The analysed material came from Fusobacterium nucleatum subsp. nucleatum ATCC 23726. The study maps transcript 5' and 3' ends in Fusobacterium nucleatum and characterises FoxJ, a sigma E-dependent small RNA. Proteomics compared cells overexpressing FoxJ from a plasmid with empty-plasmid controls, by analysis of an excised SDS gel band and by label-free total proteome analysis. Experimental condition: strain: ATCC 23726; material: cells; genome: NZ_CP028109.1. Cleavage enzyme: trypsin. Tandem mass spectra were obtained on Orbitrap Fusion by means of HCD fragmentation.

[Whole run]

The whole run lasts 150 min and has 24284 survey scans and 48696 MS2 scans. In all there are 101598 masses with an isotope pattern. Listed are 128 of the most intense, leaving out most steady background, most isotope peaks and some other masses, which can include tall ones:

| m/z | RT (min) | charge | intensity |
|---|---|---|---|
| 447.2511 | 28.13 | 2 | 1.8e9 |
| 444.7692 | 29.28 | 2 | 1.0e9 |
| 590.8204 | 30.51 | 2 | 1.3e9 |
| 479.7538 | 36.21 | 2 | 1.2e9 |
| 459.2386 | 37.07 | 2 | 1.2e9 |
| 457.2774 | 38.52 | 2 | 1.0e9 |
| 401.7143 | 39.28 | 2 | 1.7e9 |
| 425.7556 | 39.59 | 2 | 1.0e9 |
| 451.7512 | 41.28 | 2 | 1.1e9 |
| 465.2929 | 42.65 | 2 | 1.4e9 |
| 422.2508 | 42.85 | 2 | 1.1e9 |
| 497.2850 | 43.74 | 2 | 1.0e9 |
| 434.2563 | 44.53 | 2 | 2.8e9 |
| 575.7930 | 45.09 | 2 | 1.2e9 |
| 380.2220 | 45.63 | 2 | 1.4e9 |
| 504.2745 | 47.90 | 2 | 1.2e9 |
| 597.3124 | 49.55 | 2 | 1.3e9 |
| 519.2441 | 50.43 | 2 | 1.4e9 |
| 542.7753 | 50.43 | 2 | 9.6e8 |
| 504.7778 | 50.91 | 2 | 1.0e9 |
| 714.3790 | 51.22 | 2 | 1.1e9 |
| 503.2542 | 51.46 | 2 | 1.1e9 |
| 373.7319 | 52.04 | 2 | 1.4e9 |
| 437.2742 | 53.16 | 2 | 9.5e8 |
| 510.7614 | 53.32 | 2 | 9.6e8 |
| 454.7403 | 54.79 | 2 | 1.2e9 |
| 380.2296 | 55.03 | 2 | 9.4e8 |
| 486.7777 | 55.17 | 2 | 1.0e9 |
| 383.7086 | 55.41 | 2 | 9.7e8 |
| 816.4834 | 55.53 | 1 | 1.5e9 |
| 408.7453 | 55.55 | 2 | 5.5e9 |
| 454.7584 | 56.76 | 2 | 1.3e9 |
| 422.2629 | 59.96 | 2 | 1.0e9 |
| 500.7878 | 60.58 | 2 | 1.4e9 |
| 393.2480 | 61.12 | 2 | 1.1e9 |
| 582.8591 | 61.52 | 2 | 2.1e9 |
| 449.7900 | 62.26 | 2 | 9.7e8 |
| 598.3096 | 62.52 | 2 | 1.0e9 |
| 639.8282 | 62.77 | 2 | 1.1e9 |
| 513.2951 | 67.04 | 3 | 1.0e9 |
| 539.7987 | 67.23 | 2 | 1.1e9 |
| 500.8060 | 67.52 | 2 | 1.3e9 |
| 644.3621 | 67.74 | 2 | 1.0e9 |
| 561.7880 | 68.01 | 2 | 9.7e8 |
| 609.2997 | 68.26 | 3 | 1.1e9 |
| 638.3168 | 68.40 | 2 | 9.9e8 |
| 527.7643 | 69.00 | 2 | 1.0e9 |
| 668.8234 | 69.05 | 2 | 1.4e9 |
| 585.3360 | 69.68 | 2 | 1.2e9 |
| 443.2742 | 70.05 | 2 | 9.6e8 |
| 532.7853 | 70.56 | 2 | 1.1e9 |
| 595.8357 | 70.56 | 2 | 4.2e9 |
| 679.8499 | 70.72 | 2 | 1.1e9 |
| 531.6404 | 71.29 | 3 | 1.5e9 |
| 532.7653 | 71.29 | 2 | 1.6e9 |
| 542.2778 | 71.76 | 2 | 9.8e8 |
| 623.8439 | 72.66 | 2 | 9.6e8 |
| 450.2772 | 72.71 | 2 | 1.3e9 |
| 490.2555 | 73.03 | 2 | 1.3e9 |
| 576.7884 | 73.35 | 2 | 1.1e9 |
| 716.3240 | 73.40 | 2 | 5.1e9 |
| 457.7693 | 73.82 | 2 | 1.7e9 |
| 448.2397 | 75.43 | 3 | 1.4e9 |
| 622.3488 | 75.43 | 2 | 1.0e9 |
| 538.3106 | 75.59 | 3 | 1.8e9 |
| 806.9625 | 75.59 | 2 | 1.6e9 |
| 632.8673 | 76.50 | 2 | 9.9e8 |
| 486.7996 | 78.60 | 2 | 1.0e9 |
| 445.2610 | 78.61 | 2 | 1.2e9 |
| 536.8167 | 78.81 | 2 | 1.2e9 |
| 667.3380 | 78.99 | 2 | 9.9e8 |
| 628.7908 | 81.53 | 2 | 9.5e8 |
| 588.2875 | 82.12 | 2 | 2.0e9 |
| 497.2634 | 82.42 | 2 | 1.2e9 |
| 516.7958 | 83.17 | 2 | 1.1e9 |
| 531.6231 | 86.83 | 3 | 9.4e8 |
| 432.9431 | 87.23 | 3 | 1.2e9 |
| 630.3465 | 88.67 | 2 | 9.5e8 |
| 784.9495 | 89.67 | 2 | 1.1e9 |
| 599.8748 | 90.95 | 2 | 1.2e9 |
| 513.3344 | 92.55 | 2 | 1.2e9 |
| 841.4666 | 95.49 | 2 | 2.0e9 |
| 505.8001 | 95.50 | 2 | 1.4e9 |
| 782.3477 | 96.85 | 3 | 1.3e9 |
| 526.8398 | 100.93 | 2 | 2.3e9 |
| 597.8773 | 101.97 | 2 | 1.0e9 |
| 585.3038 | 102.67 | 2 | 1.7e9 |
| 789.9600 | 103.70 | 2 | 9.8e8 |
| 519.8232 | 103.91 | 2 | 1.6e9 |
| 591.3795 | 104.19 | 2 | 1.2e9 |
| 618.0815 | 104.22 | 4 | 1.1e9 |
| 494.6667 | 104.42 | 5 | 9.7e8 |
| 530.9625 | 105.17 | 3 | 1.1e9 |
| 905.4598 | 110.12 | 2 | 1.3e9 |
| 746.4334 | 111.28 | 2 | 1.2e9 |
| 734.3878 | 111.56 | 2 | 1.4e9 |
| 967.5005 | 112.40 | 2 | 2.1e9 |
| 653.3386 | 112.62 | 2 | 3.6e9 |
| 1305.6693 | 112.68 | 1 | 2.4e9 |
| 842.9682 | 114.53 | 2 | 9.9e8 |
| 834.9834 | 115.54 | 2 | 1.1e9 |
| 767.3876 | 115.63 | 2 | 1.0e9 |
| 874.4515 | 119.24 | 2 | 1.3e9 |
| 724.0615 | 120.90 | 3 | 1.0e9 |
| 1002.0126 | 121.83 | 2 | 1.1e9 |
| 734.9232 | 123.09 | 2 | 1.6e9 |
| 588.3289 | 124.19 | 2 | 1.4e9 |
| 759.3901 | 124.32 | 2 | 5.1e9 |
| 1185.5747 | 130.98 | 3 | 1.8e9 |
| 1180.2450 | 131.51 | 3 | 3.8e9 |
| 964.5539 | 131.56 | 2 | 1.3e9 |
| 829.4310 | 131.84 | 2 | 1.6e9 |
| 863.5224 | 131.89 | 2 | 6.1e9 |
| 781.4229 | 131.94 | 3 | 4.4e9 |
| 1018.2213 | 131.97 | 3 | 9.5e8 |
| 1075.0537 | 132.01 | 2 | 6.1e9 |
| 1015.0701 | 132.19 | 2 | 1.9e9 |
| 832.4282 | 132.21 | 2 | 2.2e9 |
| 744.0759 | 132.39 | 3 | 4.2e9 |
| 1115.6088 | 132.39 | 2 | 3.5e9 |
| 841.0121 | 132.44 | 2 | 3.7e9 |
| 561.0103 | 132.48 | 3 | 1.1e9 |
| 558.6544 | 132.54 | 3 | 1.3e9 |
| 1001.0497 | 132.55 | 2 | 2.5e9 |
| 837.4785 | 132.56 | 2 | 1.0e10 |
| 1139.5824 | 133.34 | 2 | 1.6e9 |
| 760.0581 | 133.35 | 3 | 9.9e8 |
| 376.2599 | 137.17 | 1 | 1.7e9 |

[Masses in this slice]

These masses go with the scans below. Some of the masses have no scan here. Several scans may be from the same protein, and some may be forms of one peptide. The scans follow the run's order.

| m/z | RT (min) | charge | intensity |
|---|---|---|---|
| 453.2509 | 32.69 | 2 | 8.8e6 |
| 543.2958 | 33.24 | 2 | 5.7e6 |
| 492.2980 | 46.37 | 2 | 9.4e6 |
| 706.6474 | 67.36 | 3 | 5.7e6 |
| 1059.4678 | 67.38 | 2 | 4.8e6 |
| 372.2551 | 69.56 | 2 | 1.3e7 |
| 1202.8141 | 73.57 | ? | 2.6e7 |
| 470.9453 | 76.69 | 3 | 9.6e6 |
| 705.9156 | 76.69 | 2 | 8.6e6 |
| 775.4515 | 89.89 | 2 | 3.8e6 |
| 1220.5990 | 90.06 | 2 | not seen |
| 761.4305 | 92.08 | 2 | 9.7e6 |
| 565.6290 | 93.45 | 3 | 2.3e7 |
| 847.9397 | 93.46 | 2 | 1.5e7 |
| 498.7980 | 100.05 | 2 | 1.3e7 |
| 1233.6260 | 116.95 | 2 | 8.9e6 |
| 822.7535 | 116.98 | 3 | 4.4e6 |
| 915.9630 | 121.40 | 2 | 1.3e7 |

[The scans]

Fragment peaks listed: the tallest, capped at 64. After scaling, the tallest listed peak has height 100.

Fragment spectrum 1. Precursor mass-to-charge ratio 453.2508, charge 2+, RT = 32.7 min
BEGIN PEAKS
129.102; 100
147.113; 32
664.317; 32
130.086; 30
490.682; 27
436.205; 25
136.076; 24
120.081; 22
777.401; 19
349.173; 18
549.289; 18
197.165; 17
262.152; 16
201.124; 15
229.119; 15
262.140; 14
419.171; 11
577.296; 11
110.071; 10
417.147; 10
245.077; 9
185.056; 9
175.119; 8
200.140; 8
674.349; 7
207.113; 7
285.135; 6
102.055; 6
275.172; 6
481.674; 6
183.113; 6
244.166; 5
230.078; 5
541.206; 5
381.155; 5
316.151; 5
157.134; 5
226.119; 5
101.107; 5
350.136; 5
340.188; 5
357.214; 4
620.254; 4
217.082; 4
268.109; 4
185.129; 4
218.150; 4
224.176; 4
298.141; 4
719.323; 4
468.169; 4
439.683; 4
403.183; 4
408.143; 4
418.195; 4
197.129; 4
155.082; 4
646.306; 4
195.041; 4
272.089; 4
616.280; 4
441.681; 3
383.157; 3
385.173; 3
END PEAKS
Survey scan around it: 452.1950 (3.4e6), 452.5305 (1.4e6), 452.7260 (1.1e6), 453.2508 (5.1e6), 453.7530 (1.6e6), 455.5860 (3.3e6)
Annotation: 101.107 -> a1, 129.102 -> y1-18, 130.086 -> y1-17, 147.113 -> y1, 224.176 -> b2-18, 262.140 -> y2, 298.141 -> internal DLS-18, 316.151 -> internal DLS, 340.188 -> b3-17, 349.173 -> y3, 357.214 -> b3, 403.183 -> internal DLSS, 418.195 -> y4-18, 436.205 -> y4, 549.289 -> y5, 646.306 -> y6-18, 664.317 -> y6, 777.401 -> y7
Candidates:
1. KIDLSSDK | almost certain, 99%

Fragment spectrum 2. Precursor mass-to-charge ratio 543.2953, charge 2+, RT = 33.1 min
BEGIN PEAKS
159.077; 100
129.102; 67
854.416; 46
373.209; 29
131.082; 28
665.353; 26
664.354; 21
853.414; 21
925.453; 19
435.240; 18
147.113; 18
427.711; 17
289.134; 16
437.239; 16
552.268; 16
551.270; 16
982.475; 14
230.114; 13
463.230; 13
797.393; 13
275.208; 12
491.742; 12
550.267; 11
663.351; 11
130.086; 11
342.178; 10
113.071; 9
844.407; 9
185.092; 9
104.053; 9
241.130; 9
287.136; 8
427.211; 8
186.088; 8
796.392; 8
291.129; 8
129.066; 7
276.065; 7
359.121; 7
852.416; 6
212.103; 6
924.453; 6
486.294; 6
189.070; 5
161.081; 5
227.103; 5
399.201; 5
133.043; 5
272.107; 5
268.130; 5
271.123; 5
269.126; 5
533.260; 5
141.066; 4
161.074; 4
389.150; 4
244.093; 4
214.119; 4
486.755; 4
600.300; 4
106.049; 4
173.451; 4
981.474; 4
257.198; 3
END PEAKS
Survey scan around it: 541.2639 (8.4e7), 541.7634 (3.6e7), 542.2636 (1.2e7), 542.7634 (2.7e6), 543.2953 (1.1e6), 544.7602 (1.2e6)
Annotation: 129.102 -> y1-18, 130.086 -> y1-17, 147.113 -> y1, 373.209 -> y3, 486.294 -> y4, 486.755 -> y8^2, 600.300 -> b5, 844.407 -> y7
Candidates:
1. LKNEDIPEK | highly likely, 90%

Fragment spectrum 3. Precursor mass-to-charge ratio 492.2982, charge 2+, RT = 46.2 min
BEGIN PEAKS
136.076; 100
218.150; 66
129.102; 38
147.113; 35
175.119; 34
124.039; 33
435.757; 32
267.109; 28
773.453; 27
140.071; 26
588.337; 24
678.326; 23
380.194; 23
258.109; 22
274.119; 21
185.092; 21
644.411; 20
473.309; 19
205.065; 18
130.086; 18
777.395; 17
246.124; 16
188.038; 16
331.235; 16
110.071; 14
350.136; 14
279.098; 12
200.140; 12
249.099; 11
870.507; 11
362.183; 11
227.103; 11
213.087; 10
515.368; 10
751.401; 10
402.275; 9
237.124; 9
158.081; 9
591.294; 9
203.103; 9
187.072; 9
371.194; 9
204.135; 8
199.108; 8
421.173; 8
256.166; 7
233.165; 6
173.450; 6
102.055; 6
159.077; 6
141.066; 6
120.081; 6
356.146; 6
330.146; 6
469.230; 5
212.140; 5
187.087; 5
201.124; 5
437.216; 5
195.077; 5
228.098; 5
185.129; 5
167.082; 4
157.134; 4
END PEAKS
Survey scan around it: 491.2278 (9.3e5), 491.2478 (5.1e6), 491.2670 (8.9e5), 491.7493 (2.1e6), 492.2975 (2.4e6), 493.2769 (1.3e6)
Annotation: 102.055 -> E immonium, 175.119 -> y1, 435.757 -> y7^2, 469.230 -> b4, 515.368 -> y4, 644.411 -> y5, 773.453 -> y6, 870.507 -> y7
Candidates:
1. LPEEIVKR | highly likely, 90%
Another precursor seems to contribute: ETYDAALAK (2+), giving 147.113 -> y1, 218.150 -> y2, 331.235 -> y3, 473.309 -> y5, 588.337 -> y6, 751.401 -> y7

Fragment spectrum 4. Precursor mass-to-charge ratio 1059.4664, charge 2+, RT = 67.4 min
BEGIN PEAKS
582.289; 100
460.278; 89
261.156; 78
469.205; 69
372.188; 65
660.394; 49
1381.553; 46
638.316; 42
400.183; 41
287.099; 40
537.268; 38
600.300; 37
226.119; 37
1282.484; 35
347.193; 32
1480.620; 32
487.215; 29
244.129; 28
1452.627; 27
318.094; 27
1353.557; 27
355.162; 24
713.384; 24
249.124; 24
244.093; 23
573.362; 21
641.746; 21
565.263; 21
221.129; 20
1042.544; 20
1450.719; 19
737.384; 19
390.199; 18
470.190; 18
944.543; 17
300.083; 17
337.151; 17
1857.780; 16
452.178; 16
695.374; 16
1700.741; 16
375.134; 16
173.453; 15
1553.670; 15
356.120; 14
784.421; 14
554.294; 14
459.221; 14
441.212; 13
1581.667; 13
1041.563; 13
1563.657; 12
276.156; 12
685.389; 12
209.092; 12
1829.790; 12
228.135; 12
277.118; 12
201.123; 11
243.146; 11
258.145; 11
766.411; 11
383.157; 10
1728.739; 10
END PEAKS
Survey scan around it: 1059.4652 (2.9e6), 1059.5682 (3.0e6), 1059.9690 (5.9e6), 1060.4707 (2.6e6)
Annotation: 243.146 -> y2-18, 244.129 -> y2-17, 261.156 -> y2, 300.083 -> b3-18, 318.094 -> b3, 372.188 -> y3-18, 390.199 -> y3, 537.268 -> y4, 638.316 -> y5, 641.746 -> b11^2, 737.384 -> y6, 1282.484 -> b11, 1353.557 -> a12, 1381.553 -> b12, 1452.627 -> a13, 1480.620 -> b13, 1553.670 -> a14, 1563.657 -> b14-18, 1581.667 -> b14, 1700.741 -> a15, 1728.739 -> b15, 1829.790 -> a16, 1857.780 -> b16
Candidates:
1. DSDYENSDREAVVTFENK | highly likely, 90%

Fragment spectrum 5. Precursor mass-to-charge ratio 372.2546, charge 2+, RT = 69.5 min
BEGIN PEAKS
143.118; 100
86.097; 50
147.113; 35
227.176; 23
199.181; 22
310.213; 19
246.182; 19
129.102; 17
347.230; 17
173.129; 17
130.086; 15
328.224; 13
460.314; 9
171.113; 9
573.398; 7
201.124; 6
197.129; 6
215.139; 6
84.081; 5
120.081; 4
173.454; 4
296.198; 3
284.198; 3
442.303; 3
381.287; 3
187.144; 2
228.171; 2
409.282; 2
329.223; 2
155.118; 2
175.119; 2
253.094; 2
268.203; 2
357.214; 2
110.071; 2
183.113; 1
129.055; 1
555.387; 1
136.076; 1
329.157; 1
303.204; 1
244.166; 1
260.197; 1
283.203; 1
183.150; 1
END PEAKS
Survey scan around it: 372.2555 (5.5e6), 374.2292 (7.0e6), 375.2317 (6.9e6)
Annotation: 84.081 -> K-17 immonium, 86.097 -> L/I immonium, 129.102 -> y1-18, 130.086 -> y1-17, 143.118 -> a2, 147.113 -> y1, 171.113 -> b2, 173.129 -> internal TV-28, 183.113 -> internal TV-18, 187.144 -> internal LT-28, 197.129 -> internal LT-18, 199.181 -> internal IL-28, 201.124 -> internal TV, 215.139 -> internal LT, 227.176 -> internal IL, 228.171 -> y2-18, 246.182 -> y2, 284.198 -> b3, 310.213 -> internal LLT-18, 328.224 -> internal LLT, 329.223 -> y3-18, 347.230 -> y3, 442.303 -> y4-18, 460.314 -> y4, 555.387 -> y5-18, 573.398 -> y5
Candidates:
1. GILLTVK | almost certain, 98%

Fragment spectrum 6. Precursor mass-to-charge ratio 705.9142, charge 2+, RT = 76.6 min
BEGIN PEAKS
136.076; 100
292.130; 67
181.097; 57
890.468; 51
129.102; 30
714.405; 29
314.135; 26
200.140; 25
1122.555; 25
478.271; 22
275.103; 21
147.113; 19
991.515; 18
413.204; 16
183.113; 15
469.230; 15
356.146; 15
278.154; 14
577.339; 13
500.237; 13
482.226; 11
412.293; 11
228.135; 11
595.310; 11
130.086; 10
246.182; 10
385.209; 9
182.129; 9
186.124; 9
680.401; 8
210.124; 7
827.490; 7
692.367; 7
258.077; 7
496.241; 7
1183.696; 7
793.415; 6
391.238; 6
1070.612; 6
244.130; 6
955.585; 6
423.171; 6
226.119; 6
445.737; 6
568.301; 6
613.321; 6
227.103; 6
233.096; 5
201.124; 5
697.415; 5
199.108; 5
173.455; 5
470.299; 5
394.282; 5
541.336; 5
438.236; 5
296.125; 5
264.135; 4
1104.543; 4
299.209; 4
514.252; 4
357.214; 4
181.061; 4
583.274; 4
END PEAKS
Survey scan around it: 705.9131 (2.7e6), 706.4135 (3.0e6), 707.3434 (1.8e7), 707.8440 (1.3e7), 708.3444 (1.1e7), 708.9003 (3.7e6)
Annotation: 129.102 -> y1-18, 130.086 -> y1-17, 147.113 -> y1, 200.140 -> a2, 210.124 -> b2-18, 228.135 -> b2, 246.182 -> y2, 438.236 -> b4-18, 470.299 -> y4-18, 680.401 -> b6-17, 714.405 -> y6, 827.490 -> y7, 955.585 -> y8, 1070.612 -> y9, 1183.696 -> y10
Candidates:
1. QVLDKLPEEIVK | almost certain, 99%

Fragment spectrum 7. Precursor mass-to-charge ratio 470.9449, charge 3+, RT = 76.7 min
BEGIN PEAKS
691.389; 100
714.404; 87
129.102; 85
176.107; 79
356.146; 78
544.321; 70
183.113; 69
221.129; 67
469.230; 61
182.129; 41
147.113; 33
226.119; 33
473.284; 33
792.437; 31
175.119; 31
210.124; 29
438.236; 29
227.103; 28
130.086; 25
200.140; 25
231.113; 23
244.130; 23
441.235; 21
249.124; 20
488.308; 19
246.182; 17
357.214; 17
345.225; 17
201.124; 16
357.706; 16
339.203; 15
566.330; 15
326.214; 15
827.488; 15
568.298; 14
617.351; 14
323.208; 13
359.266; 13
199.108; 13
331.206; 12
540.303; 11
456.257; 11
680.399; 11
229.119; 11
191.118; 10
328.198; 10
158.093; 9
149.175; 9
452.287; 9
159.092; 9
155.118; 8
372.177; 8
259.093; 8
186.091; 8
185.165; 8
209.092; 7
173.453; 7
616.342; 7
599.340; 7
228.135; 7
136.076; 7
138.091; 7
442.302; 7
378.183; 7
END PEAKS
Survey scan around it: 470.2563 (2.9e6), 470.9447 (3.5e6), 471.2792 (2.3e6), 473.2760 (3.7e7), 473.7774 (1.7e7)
Same neutral mass as scan 6, in a different charge state and at about the same time. The peaks in common include that scan's b2, y1, y2, y6 and y7.
Annotation: 129.102 -> y1-18, 130.086 -> y1-17, 147.113 -> y1, 200.140 -> a2, 210.124 -> b2-18, 228.135 -> b2, 246.182 -> y2, 323.208 -> b3-18, 356.146 -> internal PEE, 357.214 -> internal LDK, 357.706 -> y6^2, 359.266 -> y3, 372.177 -> internal EEI, 438.236 -> b4-18, 469.230 -> internal LPEE, 488.308 -> y4, 566.330 -> b5-18, 568.298 -> internal PEEIV, 599.340 -> y5-18, 617.351 -> y5, 680.399 -> b6-17, 714.404 -> y6, 827.488 -> y7
Candidates:
1. QVLDKLPEEIVK | almost certain, 99%
Another precursor seems to contribute: FTFAQGLR (2+), giving 175.119 -> y1, 249.124 -> b2, 345.225 -> y3, 473.284 -> y4, 544.321 -> y5, 691.389 -> y6, 792.437 -> y7

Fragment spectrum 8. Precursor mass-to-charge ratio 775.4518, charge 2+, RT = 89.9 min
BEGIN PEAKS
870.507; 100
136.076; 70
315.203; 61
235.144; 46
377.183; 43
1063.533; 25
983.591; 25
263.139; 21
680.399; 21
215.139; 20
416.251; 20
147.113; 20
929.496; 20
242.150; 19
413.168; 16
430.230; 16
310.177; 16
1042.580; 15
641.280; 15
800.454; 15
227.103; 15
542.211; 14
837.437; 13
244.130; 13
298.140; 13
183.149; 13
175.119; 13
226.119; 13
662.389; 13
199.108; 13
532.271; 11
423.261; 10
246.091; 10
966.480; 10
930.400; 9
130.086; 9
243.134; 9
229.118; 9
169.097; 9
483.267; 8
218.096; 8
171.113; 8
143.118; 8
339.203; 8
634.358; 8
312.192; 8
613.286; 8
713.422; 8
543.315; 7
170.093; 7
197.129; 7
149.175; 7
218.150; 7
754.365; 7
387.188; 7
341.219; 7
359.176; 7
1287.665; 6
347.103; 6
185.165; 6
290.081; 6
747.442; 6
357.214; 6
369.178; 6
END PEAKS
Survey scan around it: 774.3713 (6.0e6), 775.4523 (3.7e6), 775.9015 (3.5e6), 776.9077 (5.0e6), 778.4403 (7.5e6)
Annotation: 175.119 -> y1, 662.389 -> b6-18, 680.399 -> b6, 870.507 -> y7, 983.591 -> y8
Candidates:
1. (-17.03)-QVLDKLPEEIVKR | highly likely, 90%
Another precursor seems to contribute: YVNMIESGIIDPAK (2+), giving 147.113 -> y1, 218.150 -> y2, 263.139 -> b2, 315.203 -> y3, 377.183 -> b3, 430.230 -> y4, 543.315 -> y5, 713.422 -> y7, 800.454 -> y8, 929.496 -> y9, 1042.580 -> y10, 1287.665 -> y12

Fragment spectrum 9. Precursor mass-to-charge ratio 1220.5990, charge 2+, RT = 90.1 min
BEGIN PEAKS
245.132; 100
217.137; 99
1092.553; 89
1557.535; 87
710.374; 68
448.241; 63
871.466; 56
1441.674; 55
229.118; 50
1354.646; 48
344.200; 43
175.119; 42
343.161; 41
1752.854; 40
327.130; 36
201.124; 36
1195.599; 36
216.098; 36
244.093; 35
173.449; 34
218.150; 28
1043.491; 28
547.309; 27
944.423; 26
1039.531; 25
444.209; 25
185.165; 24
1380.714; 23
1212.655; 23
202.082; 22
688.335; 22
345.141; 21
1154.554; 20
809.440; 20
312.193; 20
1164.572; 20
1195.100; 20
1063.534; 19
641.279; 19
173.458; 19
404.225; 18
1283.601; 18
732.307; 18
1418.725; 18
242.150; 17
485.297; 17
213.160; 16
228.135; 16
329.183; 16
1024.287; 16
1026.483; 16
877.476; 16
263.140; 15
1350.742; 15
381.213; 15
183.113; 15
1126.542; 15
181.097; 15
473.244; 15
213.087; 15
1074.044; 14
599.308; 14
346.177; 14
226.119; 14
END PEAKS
Annotation: 201.124 -> y2-17, 217.137 -> a2, 218.150 -> y2, 245.132 -> b2, 312.193 -> internal PTL, 327.130 -> internal ENT-18, 329.183 -> y3-18, 343.161 -> internal VEN, 344.200 -> b3, 345.141 -> internal ENT, 444.209 -> internal VENT, 448.241 -> y4, 473.244 -> b4, 547.309 -> y5, 599.308 -> internal PTLSAE, 688.335 -> b6, 710.374 -> y6, 809.440 -> y7, 1039.531 -> y9, 1154.554 -> y10, 1283.601 -> y11, 1354.646 -> y12, 1441.674 -> y13, 1752.854 -> y16
Candidates:
1. MIVENTPTLSAEDTEVYVTEAK | almost certain, 99%

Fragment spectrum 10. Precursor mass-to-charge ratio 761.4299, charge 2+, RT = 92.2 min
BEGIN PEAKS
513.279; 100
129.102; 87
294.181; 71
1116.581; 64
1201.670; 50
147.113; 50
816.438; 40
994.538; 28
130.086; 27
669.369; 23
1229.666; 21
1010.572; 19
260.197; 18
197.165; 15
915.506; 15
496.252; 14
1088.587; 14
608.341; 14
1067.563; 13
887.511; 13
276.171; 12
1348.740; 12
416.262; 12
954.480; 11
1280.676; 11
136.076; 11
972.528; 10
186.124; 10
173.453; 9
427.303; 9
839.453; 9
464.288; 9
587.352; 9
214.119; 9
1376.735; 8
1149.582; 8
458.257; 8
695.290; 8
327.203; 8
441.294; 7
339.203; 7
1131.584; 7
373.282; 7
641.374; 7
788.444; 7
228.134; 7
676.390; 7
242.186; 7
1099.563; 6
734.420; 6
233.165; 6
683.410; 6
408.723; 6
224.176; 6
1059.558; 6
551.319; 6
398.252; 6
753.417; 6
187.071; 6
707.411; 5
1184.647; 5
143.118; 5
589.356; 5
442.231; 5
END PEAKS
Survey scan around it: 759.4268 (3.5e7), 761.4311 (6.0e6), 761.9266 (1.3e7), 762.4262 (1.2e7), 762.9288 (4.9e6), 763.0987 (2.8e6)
Annotation: 129.102 -> y1-18, 130.086 -> y1-17, 136.076 -> Y immonium, 147.113 -> y1, 224.176 -> b2-18, 242.186 -> b2, 260.197 -> y2, 327.203 -> internal INV, 339.203 -> b3-17, 373.282 -> y3, 442.231 -> internal NVLD, 589.356 -> y5, 676.390 -> y6, 683.410 -> b6, 839.453 -> y7, 954.480 -> y8, 1067.563 -> y9, 1149.582 -> b10, 1280.676 -> y11, 1376.735 -> y12-17
Candidates:
1. KINVLDYSSEILK | almost certain, 99%
Another precursor seems to contribute: RLGADGVFVGSGIFK (2+), giving 294.181 -> y2, 398.252 -> b4, 464.288 -> y4, 513.279 -> b5, 551.319 -> y5, 608.341 -> y6, 669.369 -> b7, 707.411 -> y7, 816.438 -> b8, 915.506 -> b9, 972.528 -> b10, 1010.572 -> y10, 1059.558 -> b11, 1116.581 -> b12, 1229.666 -> b13

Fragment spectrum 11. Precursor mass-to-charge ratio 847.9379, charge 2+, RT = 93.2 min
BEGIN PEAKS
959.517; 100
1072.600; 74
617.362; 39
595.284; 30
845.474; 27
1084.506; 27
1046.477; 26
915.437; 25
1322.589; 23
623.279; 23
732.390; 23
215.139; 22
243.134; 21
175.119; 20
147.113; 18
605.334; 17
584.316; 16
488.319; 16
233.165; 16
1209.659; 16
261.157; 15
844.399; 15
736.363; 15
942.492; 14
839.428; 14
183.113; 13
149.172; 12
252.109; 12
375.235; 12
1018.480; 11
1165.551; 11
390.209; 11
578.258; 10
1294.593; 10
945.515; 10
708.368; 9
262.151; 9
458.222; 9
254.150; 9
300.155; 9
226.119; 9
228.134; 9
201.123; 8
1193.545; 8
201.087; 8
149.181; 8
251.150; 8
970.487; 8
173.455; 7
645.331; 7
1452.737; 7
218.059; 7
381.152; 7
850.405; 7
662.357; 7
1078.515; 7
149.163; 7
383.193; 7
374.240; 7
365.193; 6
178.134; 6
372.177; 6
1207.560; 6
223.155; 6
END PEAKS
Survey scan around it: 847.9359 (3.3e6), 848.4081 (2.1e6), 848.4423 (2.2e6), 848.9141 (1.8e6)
Annotation: 175.119 -> y1, 183.113 -> internal LS-18, 201.123 -> internal LS, 215.139 -> a2, 223.155 -> internal HL-28, 228.134 -> internal LN, 243.134 -> b2, 251.150 -> internal HL, 252.109 -> internal NH, 262.151 -> y2, 365.193 -> internal NHL, 372.177 -> b3, 375.235 -> y3, 381.152 -> internal ENH, 488.319 -> y4, 595.284 -> b10-18^2, 605.334 -> y10^2, 617.362 -> y5, 623.279 -> b5, 662.357 -> y11^2, 708.368 -> b12-18^2, 732.390 -> y6, 736.363 -> b6, 839.428 -> p-17^2, 845.474 -> y7, 850.405 -> b7, 942.492 -> y8-17, 959.517 -> y8, 1072.600 -> y9, 1078.515 -> b9, 1207.560 -> b10, 1209.659 -> y10, 1452.737 -> y12
Candidates:
1. IEENHLNLDEILSR | almost certain, 99%

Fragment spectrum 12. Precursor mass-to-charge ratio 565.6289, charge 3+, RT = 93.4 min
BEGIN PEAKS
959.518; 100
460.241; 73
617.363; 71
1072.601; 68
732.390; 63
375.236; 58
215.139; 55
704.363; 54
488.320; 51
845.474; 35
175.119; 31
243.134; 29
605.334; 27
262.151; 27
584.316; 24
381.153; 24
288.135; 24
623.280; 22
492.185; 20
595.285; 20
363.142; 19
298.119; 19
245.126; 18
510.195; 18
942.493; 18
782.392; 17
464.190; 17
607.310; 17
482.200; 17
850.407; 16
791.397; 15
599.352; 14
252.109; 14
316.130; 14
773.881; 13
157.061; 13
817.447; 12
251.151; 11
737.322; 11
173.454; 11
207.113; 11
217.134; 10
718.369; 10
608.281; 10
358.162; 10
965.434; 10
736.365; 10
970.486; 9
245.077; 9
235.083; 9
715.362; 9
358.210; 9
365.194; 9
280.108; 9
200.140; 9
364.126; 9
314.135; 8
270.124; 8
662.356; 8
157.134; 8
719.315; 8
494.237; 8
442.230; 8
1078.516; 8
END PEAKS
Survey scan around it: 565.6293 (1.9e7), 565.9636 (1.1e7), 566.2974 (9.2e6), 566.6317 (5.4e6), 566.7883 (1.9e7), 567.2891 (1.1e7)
Same neutral mass as scan 11, at another charge and at about the same time. The peaks in common include that scan's y4, y5, y6, y7, y8, y9, y10^2 and y11^2.
Annotation: 175.119 -> y1, 215.139 -> a2, 243.134 -> b2, 245.077 -> internal DE, 245.126 -> y2-17, 251.151 -> internal HL, 252.109 -> internal NH, 262.151 -> y2, 358.162 -> internal LDE, 358.210 -> y3-17, 363.142 -> internal ENH-18, 365.194 -> internal NHL, 375.236 -> y3, 381.153 -> internal ENH, 488.320 -> y4, 494.237 -> internal ENHL, 510.195 -> internal EENH, 595.285 -> b10-18^2, 599.352 -> y5-18, 605.334 -> y10^2, 617.363 -> y5, 623.280 -> b5, 662.356 -> y11^2, 715.362 -> y6-17, 718.369 -> y12-17^2, 732.390 -> y6, 736.365 -> b6, 782.392 -> y13-18^2, 791.397 -> y13^2, 845.474 -> y7, 850.407 -> b7, 942.493 -> y8-17, 959.518 -> y8, 1072.601 -> y9, 1078.516 -> b9
Candidates:
1. IEENHLNLDEILSR | almost certain, 99%

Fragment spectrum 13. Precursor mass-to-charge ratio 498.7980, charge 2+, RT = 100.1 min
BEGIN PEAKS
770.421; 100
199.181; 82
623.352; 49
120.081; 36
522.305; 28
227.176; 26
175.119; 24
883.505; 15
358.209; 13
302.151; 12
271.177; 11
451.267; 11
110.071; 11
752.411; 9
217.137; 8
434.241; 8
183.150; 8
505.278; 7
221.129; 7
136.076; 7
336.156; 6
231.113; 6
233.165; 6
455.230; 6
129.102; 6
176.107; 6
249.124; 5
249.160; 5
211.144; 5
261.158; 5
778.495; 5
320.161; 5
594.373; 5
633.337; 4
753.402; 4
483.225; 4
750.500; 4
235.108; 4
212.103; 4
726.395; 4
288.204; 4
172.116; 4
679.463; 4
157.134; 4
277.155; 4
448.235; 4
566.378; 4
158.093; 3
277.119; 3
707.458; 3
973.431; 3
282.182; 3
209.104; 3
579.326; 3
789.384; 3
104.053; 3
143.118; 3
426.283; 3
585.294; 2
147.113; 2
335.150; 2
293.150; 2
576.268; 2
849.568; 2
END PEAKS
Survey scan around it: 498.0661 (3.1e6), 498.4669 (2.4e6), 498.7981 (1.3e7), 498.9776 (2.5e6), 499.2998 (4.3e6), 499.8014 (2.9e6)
Annotation: 120.081 -> F immonium, 136.076 -> Y immonium, 158.093 -> y1-17, 175.119 -> y1, 199.181 -> a2, 221.129 -> internal FT-28, 227.176 -> b2, 231.113 -> internal FT-18, 233.165 -> internal LF-28, 235.108 -> internal AY, 249.124 -> internal FT, 249.160 -> internal YI-28, 261.158 -> internal LF, 271.177 -> y2-17, 277.155 -> internal YI, 288.204 -> y2, 302.151 -> internal FTA-18, 320.161 -> internal FTA, 336.156 -> internal TAY, 434.241 -> y3-17, 451.267 -> y3, 483.225 -> internal FTAY, 505.278 -> y4-17, 522.305 -> y4, 623.352 -> y5, 752.411 -> y6-18, 770.421 -> y6, 883.505 -> y7
Candidates:
1. LLFTAYIR | almost certain, 99%

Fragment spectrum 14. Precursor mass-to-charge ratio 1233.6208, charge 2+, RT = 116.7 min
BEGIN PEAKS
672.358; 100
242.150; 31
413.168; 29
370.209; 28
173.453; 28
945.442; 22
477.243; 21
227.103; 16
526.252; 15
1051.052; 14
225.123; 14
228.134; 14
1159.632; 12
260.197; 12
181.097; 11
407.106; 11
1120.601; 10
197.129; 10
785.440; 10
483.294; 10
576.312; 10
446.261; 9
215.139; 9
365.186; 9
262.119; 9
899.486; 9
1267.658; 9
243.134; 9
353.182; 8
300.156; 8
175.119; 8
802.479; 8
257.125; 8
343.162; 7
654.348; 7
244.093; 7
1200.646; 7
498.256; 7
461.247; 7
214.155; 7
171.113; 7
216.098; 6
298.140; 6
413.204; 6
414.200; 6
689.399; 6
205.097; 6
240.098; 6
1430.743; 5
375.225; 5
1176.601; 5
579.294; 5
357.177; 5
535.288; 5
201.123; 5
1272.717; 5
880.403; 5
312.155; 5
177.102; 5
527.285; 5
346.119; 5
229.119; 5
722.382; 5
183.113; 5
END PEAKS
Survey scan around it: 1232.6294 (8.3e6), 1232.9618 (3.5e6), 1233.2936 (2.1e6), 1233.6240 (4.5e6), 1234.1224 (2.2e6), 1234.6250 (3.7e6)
Annotation: 177.102 -> a2, 205.097 -> b2, 260.197 -> y2, 298.140 -> internal PEA, 300.156 -> internal ADL, 375.225 -> y3, 413.168 -> internal PEAD, 446.261 -> y4, 526.252 -> internal PEADL, 579.294 -> b5, 654.348 -> y6-18, 672.358 -> y6, 785.440 -> y7, 899.486 -> y8, 1200.646 -> y11, 1430.743 -> y13
Candidates:
1. GFINFNTELTESTLNIPEADLK | highly likely, 90%

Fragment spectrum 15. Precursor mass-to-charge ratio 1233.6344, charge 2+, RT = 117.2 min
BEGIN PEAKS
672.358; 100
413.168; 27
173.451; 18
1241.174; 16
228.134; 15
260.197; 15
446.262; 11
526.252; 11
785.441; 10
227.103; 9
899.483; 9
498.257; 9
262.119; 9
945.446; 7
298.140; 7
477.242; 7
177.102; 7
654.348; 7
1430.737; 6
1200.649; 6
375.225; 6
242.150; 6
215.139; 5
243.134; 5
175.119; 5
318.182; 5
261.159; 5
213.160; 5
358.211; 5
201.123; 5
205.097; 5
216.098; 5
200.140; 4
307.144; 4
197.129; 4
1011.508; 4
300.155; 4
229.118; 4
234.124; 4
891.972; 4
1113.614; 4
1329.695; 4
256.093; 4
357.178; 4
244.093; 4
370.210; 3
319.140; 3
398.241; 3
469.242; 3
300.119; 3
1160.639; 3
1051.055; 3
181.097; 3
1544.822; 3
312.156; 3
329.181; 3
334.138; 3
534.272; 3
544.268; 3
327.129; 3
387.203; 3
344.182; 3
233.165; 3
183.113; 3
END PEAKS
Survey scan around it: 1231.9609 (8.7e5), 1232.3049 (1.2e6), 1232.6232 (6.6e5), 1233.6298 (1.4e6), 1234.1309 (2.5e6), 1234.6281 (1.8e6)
The same precursor as scan 14 and at about the same time. Shared peaks include scan 14's y2, y3, y4, y6, y7, y8, y11 and y13.
Annotation: 177.102 -> a2, 197.129 -> internal LT-18, 200.140 -> internal IN-28, 201.123 -> internal DL-28, 205.097 -> b2, 215.139 -> internal LT, 216.098 -> internal NT, 227.103 -> internal PE, 228.134 -> internal IN, 229.118 -> internal DL, 233.165 -> internal FI-28, 234.124 -> internal NF-28, 243.134 -> internal EL, 260.197 -> y2, 261.159 -> internal FI, 262.119 -> internal NF, 298.140 -> internal PEA, 300.155 -> internal ADL, 318.182 -> b3, 329.181 -> internal TLN, 344.182 -> internal TEL, 375.225 -> y3, 413.168 -> internal PEAD, 446.262 -> y4, 526.252 -> internal PEADL, 654.348 -> y6-18, 672.358 -> y6, 785.441 -> y7, 899.483 -> y8, 1113.614 -> y10, 1200.649 -> y11, 1329.695 -> y12, 1430.737 -> y13
Candidates:
1. GFINFNTELTESTLNIPEADLK | highly likely, 90%

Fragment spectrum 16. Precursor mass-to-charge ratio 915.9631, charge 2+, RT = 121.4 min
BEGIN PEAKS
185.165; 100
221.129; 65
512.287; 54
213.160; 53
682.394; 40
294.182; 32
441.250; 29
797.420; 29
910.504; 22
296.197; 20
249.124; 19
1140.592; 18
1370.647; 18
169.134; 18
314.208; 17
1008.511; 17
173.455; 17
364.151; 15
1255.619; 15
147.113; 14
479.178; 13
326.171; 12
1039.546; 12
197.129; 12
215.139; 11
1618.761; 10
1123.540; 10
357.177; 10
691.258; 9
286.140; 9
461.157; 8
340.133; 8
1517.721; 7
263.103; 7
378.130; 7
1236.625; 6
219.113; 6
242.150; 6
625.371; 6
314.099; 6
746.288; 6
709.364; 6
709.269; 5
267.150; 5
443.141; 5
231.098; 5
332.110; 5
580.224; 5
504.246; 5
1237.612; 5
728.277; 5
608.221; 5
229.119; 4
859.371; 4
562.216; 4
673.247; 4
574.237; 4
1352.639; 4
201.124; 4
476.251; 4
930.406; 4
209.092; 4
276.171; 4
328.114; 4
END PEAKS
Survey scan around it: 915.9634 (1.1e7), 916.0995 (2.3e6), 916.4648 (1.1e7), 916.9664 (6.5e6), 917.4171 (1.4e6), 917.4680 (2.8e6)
Annotation: 147.113 -> y1, 185.165 -> a2, 197.129 -> internal IT-18, 201.124 -> internal ID-28, 213.160 -> b2, 215.139 -> internal IT, 219.113 -> internal AF, 221.129 -> internal TF-28, 229.119 -> internal ID, 231.098 -> internal TE, 242.150 -> internal GIA, 249.124 -> internal TF, 263.103 -> internal FD, 276.171 -> y2-18, 286.140 -> internal IDG, 294.182 -> y2, 296.197 -> b3-18, 314.099 -> internal DDT-18, 314.208 -> b3, 332.110 -> internal DDT, 357.177 -> internal DGIA, 364.151 -> internal TFD, 378.130 -> internal FDD, 441.250 -> y3, 479.178 -> internal TFDD, 512.287 -> y4, 625.371 -> y5, 682.394 -> y6, 797.420 -> y7, 910.504 -> y8, 1039.546 -> y9, 1140.592 -> y10, 1237.612 -> y11-18, 1255.619 -> y11, 1352.639 -> y12-18, 1370.647 -> y12, 1517.721 -> y13, 1618.761 -> y14
Candidates:
1. VITFDDTEIDGIAFFK | almost certain, 99%

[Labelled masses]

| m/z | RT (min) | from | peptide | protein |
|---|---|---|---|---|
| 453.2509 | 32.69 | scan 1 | KIDLSSDK | AspT/YidE/YbjL antiporter duplication domain protein (D5RBA5) |
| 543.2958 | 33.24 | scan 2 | LKNEDIPEK | AspT/YidE/YbjL antiporter duplication domain protein (D5RBA5) |
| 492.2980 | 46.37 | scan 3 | LPEEIVKR | Flavin reductase like domain-containing protein (D5R9X7) |
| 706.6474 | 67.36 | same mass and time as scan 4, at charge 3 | DSDYENSDREAVVTFENK | TIGR03545 family protein (D5RC54) |
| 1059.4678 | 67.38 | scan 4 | DSDYENSDREAVVTFENK | TIGR03545 family protein (D5RC54) |
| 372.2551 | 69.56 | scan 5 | GILLTVK | Flavin reductase like domain-containing protein (D5R9X7) |
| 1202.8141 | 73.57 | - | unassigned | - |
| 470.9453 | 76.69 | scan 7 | QVLDKLPEEIVK | Flavin reductase like domain-containing protein (D5R9X7) |
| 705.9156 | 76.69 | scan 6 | QVLDKLPEEIVK | Flavin reductase like domain-containing protein (D5R9X7) |
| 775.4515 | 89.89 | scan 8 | (-17.03)-QVLDKLPEEIVKR | Flavin reductase like domain-containing protein (D5R9X7) |
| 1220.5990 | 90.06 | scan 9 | MIVENTPTLSAEDTEVYVTEAK | AspT/YidE/YbjL antiporter duplication domain protein (D5RBA5) |
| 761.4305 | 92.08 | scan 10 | KINVLDYSSEILK | Flavin reductase like domain-containing protein (D5R9X7) |
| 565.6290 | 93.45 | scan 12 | IEENHLNLDEILSR | TIGR03545 family protein (D5RC54) |
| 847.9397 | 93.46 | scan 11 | IEENHLNLDEILSR | TIGR03545 family protein (D5RC54) |
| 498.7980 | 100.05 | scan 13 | LLFTAYIR | Flavin reductase like domain-containing protein (D5R9X7) |
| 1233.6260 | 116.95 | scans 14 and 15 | GFINFNTELTESTLNIPEADLK | TIGR03545 family protein (D5RC54) |
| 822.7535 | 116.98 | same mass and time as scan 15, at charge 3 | GFINFNTELTESTLNIPEADLK | TIGR03545 family protein (D5RC54) |
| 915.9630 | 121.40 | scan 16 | VITFDDTEIDGIAFFK | TIGR03545 family protein (D5RC54) |

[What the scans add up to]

- Scans 1, 2 and 9: 3 peptides of AspT/YidE/YbjL antiporter duplication domain protein (HMPREF0397_0490, D5RBA5). These scans cover residues 200-230 and 275-282 of its 472 residues.
- Scans 3, 5, 6, 7, 8, 10 and 13: 6 peptides of Flavin reductase like domain-containing protein (HMPREF0397_0012, D5R9X7). These scans cover residues 5-17, 22-28, 50-57 and 135-147 of its 180 residues.
- Scans 4, 11, 12, 14, 15 and 16: 4 peptides of TIGR03545 family protein (HMPREF0397_0789, D5RC54). These scans cover residues 92-125, 150-163 and 354-375 of its 495 residues.